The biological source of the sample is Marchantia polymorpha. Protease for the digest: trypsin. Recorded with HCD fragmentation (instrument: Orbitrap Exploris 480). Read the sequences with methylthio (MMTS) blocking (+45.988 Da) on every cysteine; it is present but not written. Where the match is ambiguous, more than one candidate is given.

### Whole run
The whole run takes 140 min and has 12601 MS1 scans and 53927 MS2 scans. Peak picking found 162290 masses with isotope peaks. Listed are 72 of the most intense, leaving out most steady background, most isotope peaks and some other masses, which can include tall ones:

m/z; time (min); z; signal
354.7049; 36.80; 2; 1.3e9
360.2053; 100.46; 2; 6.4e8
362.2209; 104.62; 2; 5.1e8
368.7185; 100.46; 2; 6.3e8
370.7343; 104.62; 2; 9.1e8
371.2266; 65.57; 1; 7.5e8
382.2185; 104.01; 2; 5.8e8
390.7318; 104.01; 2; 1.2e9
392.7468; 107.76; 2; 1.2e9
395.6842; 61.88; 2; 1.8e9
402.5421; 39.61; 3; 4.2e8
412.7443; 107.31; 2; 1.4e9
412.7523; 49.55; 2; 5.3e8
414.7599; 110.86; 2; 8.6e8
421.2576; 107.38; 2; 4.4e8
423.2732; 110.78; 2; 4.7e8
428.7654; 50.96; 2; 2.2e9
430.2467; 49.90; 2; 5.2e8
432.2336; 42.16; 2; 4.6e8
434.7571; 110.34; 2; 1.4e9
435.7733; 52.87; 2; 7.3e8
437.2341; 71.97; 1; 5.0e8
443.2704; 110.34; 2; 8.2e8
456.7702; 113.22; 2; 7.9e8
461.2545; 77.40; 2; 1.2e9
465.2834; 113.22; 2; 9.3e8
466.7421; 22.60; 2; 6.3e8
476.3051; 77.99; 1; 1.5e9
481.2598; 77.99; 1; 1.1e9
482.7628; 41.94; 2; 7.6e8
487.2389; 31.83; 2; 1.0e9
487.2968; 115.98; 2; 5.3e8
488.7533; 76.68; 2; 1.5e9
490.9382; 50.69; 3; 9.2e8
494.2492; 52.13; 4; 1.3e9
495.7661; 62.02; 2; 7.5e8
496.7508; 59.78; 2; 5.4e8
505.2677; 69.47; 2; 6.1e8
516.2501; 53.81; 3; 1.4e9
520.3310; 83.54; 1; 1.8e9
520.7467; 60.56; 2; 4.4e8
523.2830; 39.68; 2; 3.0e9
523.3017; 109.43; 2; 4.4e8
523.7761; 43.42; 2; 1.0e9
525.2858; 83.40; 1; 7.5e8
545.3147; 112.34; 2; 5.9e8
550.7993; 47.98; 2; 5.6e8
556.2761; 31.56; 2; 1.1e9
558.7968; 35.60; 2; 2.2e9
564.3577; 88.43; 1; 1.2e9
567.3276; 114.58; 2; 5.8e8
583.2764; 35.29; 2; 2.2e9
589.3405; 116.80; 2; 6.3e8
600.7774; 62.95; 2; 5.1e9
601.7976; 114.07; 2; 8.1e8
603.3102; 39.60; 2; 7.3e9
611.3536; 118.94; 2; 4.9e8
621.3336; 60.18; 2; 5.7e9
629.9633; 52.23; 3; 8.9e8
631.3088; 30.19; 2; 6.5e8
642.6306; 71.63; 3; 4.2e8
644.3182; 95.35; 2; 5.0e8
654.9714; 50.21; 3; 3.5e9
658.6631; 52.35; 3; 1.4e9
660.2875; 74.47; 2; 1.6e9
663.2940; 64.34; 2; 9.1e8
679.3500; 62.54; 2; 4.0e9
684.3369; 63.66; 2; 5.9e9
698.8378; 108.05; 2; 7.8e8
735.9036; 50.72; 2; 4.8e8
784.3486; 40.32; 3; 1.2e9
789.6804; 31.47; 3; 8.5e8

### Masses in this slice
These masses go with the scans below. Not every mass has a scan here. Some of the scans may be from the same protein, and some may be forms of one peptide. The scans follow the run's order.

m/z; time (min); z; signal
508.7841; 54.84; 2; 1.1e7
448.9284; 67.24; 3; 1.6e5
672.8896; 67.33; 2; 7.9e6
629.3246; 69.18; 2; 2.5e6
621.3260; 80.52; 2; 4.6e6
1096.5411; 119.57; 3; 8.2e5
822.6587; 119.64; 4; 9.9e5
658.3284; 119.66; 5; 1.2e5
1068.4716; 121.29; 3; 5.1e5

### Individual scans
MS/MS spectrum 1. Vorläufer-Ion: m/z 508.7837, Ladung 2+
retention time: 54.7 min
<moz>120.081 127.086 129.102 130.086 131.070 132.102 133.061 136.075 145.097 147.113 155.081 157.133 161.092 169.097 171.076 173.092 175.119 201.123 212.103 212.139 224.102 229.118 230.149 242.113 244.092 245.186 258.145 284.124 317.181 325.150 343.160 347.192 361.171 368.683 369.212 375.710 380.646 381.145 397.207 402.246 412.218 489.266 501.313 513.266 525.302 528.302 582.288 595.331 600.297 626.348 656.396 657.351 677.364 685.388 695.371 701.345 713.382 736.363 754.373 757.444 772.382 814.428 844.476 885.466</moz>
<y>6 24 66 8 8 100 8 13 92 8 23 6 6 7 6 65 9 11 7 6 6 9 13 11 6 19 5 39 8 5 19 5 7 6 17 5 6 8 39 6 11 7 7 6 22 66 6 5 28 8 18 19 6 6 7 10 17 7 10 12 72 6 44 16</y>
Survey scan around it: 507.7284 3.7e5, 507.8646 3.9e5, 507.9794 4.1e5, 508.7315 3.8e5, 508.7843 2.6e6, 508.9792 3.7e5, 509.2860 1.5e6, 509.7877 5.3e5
Ion assignments: y1 at 132.10; a2 at 145.10; b2-H2O at 155.08; internal PA at 169.10; b2 at 173.09; internal DL-CO at 201.12; internal TK-H2O at 212.14; internal DL at 229.12; internal TK at 230.15; b3-H2O at 242.11; y2 at 245.19; internal PAD at 284.12; internal STK at 317.18; b4-H2O at 343.16; b4 at 361.17; internal PADL at 397.21; internal KPAD at 412.22; b5 at 489.27; y5 at 528.30; y6 at 656.40; b7 at 657.35; b8-H2O at 754.37; y7 at 757.44; b8 at 772.38; y8 at 844.48; b9 at 885.47
Call: ATSTKPADLL, 99%
Protein: Eukaryotic translation initiation factor 5B (AXG93_4242s1090, A0A176VVP8)

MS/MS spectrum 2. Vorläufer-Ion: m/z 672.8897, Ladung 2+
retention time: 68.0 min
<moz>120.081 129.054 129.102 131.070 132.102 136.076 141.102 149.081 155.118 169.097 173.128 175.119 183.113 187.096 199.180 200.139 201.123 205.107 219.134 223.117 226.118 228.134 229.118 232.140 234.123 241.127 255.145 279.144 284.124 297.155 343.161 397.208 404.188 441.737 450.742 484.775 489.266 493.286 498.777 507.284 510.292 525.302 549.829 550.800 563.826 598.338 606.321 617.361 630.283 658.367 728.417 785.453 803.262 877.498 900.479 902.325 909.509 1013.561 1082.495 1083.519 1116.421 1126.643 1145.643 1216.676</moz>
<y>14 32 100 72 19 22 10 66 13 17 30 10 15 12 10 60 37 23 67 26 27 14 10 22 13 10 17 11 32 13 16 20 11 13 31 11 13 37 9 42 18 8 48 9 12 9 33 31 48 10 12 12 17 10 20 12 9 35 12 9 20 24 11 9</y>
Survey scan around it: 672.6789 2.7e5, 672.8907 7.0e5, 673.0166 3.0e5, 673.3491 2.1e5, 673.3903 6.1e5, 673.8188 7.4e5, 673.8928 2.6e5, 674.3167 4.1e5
Ion assignments: y1 at 132.10; b2-NH3 at 183.11; b2 at 200.14; y2-H2O at 201.12; y2 at 219.13; internal PAD at 284.12; internal PADL at 397.21; b9-H2O++ at 441.74; b9++ at 450.74; b5 at 489.27; b10++ at 507.28; internal PADLL at 510.29; b11++ at 563.83; b12-H2O++ at 598.34; b6 at 617.36; y7 at 728.42; b8 at 785.45; b9 at 900.48; b10 at 1013.56; b11 at 1126.64; y11 at 1145.64; y12 at 1216.68
Call: KATSTKPADLLSL, 99%
Protein: Eukaryotic translation initiation factor 5B (AXG93_4242s1090, A0A176VVP8)

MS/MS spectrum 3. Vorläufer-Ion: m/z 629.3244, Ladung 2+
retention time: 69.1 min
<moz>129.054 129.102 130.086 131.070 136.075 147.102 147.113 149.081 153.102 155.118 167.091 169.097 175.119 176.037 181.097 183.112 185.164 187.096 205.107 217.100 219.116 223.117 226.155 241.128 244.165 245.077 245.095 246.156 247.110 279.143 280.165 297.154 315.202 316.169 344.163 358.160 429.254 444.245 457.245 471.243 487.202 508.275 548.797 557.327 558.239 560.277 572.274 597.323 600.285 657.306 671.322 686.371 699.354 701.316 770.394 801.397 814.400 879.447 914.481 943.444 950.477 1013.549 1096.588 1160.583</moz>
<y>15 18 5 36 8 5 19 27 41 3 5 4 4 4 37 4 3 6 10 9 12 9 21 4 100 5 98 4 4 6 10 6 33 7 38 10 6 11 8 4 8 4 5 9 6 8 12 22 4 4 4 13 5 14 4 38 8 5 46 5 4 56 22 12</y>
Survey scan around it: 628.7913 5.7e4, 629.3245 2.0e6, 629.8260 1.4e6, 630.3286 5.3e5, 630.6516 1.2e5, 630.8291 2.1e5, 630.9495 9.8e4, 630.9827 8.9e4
Ion assignments: y1-H2O at 129.10; y1-NH3 at 130.09; y1 at 147.11; internal AP at 169.10; b2-CH4SO at 181.10; a2 at 217.10; internal M[+15.9949]V-CO at 219.12; y2-H2O at 226.16; y2 at 244.17; internal DE at 245.08; b2 at 245.10; internal M[+15.9949]V at 247.11; b3-CH4SO at 280.17; y3 at 315.20; a3 at 316.17; b3 at 344.16; internal IDE at 358.16; a4 at 429.25; y4 at 444.25; b4 at 457.25; internal IDEL at 471.24; internal DELE at 487.20; b5-CH4SO at 508.28; y5 at 557.33; b5 at 572.27; precursor-CH4SO++ at 597.32; y6 at 686.37; b6 at 701.32; y7 at 801.40; b7 at 814.40; b8-CH4SO at 879.45; y8 at 914.48; b8 at 943.44; b9-CH4SO at 950.48; y9 at 1013.55; y10-CH4SO at 1096.59; y10 at 1160.58
Call: PM[+15.9949]VIDELEAPK, 99%
Protein: Eukaryotic translation initiation factor 5B (AXG93_4242s1090, A0A176VVP8)

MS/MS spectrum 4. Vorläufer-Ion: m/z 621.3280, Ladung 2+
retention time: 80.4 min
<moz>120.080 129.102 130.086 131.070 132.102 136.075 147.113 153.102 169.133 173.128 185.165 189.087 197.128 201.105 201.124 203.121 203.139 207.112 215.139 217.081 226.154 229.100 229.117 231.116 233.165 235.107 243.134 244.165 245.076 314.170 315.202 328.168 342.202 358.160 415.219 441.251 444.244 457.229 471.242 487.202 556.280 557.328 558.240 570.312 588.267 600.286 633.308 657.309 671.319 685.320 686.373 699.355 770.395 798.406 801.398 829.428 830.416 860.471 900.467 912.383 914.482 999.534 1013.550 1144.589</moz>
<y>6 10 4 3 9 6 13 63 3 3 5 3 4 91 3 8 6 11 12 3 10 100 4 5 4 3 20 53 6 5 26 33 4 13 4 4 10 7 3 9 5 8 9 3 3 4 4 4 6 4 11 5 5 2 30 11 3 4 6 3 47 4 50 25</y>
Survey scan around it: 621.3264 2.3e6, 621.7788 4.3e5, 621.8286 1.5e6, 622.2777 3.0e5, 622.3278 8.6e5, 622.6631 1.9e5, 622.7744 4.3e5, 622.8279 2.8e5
Compared with scan 3, this peptide measures about 15.99 Da lighter. Recurring here: scan 3's y2, y3, y4, y5, y6, y7, y8 and y9. Moved by the same mass: that scan's b2 to 229.10, b3 to 328.17, b4 to 441.25, b5 to 556.28, b6 to 685.32.
Ion assignments: y1-H2O at 129.10; y1-NH3 at 130.09; y1 at 147.11; a2 at 201.11; internal ID-CO at 201.12; internal MV-CO at 203.12; internal EL-CO at 215.14; internal DE-CO at 217.08; y2-H2O at 226.15; b2 at 229.10; internal ID at 229.12; internal MV at 231.12; internal EL at 243.13; y2 at 244.17; internal DE at 245.08; internal LEA at 314.17; y3 at 315.20; b3 at 328.17; internal IDE at 358.16; b4 at 441.25; y4 at 444.24; internal VIDE at 457.23; internal IDEL at 471.24; internal DELE at 487.20; b5 at 556.28; y5 at 557.33; b6 at 685.32; y6 at 686.37; b7 at 798.41; y7 at 801.40; y8 at 914.48; y9 at 1013.55; y10 at 1144.59
Call: PMVIDELEAPK, 90%
Protein: Eukaryotic translation initiation factor 5B (AXG93_4242s1090, A0A176VVP8)

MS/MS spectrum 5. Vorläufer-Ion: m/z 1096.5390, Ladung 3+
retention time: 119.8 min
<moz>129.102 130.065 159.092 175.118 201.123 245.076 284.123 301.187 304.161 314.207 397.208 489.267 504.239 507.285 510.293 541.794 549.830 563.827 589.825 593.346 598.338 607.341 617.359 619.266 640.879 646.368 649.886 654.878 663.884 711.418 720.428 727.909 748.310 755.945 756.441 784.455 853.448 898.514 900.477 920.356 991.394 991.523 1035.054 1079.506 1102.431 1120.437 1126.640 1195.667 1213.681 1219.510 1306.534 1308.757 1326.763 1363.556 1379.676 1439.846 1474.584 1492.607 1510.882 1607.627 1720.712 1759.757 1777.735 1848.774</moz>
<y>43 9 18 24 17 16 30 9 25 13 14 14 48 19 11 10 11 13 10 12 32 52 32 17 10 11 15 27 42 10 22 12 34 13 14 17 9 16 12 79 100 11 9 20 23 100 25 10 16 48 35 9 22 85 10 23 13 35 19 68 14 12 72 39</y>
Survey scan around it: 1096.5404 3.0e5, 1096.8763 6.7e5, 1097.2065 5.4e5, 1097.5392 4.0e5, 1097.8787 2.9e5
Against scan 2, the neutral mass is about 1942.83 Da heavier. Shared peaks include scan 2's b5, b6, b9, b10++, b11 and b11++.
Ion assignments: y1 at 175.12; internal LS at 201.12; internal DE at 245.08; internal PAD at 284.12; b3 at 301.19; y2 at 304.16; internal LLS at 314.21; internal PADL at 397.21; b5 at 489.27; y4 at 504.24; b10++ at 507.29; internal PADLL at 510.29; b11++ at 563.83; b12-H2O++ at 598.34; b12++ at 607.34; b6 at 617.36; y5 at 619.27; b13-H2O++ at 654.88; b13++ at 663.88; b14-H2O++ at 711.42; b14++ at 720.43; y6 at 748.31; b15++ at 755.95; b15++ iso1 at 756.44; b16++ at 784.46; b18++ at 898.51; b9 at 900.48; y8 at 920.36; y9 at 991.39; b21++ at 1035.05; y10-H2O at 1102.43; y10 at 1120.44; b11 at 1126.64; b12-H2O at 1195.67; b12 at 1213.68; y11 at 1219.51; y12 at 1306.53; b13-H2O at 1308.76; b13 at 1326.76; y13 at 1363.56; b14 at 1439.85; y14-H2O at 1474.58; y14 at 1492.61; b15 at 1510.88; y15 at 1607.63; y16 at 1720.71; y17 at 1777.74; y18 at 1848.77
Call: KATSTKPADLLSLLAGLDEGSVEAGDEDAEER, 99%
Protein: Eukaryotic translation initiation factor 5B (AXG93_4242s1090, A0A176VVP8)

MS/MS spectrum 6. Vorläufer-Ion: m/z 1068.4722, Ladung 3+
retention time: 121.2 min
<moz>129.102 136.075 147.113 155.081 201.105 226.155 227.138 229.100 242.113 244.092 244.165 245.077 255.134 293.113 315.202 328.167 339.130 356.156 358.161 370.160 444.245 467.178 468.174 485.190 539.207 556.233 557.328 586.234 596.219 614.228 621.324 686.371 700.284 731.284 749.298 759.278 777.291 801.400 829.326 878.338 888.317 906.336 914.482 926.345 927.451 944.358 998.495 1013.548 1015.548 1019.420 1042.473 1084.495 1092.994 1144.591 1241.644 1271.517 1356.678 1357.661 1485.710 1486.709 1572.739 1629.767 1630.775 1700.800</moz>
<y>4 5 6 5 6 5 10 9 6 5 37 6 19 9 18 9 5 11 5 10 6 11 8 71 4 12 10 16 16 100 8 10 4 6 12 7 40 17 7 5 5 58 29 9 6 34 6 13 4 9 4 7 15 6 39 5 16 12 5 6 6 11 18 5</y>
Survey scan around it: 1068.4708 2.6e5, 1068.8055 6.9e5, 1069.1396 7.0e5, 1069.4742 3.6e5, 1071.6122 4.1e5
Compared with scan 4, the neutral mass is about 1961.75 Da heavier. The peaks in common include scan 4's y3, y4, y5, y6, y7, y8, y9 and y10.
Ion assignments: y1-H2O at 129.10; Y immonium at 136.08; y1 at 147.11; internal PG at 155.08; internal PM-CO at 201.11; y2-H2O at 226.16; a2 at 227.14; internal PM at 229.10; internal PGS at 242.11; internal NE at 244.09; y2 at 244.17; internal DE at 245.08; b2 at 255.13; internal EY at 293.11; y3 at 315.20; internal PMV at 328.17; internal PGSN at 356.16; internal IDE at 358.16; b3 at 370.16; y4 at 444.25; b4-H2O at 467.18; b4 at 485.19; internal PGSNEA at 556.23; y5 at 557.33; a5 at 586.23; b5-H2O at 596.22; b5 at 614.23; y11++ at 621.32; y6 at 686.37; a6 at 749.30; b6-H2O at 759.28; b6 at 777.29; y7 at 801.40; a7 at 878.34; b7-H2O at 888.32; b7 at 906.34; y8 at 914.48; y9 at 1013.55; b8 at 1019.42; y21-NH3++ at 1084.50; y21++ at 1092.99; y10 at 1144.59; y11 at 1241.64; y12 at 1356.68; y13 at 1485.71; y13 iso1 at 1486.71; y14 at 1572.74; y15 at 1629.77; y15 iso1 at 1630.78; y16 at 1700.80
Call: [+26.0157]-LDDDEYELPGSNEAGSEDPMVIDELEAPK, 90%
Protein: Eukaryotic translation initiation factor 5B (AXG93_4242s1090, A0A176VVP8)

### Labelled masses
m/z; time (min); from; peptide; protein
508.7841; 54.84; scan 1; ATSTKPADLL; Eukaryotic translation initiation factor 5B (A0A176VVP8)
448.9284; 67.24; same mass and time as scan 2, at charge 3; KATSTKPADLLSL; Eukaryotic translation initiation factor 5B (A0A176VVP8)
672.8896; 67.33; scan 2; KATSTKPADLLSL; Eukaryotic translation initiation factor 5B (A0A176VVP8)
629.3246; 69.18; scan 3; PM[+15.9949]VIDELEAPK; Eukaryotic translation initiation factor 5B (A0A176VVP8)
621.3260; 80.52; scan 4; PMVIDELEAPK; Eukaryotic translation initiation factor 5B (A0A176VVP8)
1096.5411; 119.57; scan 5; KATSTKPADLLSLLAGLDEGSVEAGDEDAEER; Eukaryotic translation initiation factor 5B (A0A176VVP8)
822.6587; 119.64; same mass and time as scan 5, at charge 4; KATSTKPADLLSLLAGLDEGSVEAGDEDAEER; Eukaryotic translation initiation factor 5B (A0A176VVP8)
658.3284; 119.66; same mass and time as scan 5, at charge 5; KATSTKPADLLSLLAGLDEGSVEAGDEDAEER; Eukaryotic translation initiation factor 5B (A0A176VVP8)
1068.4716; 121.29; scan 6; [+26.0157]-LDDDEYELPGSNEAGSEDPMVIDELEAPK; Eukaryotic translation initiation factor 5B (A0A176VVP8)

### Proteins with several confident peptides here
- Scans 1, 2, 3, 4, 5 and 6: 5 peptides of Eukaryotic translation initiation factor 5B (AXG93_4242s1090, A0A176VVP8). These scans cover residues 298-326 and 335-366 of its 1601 residues.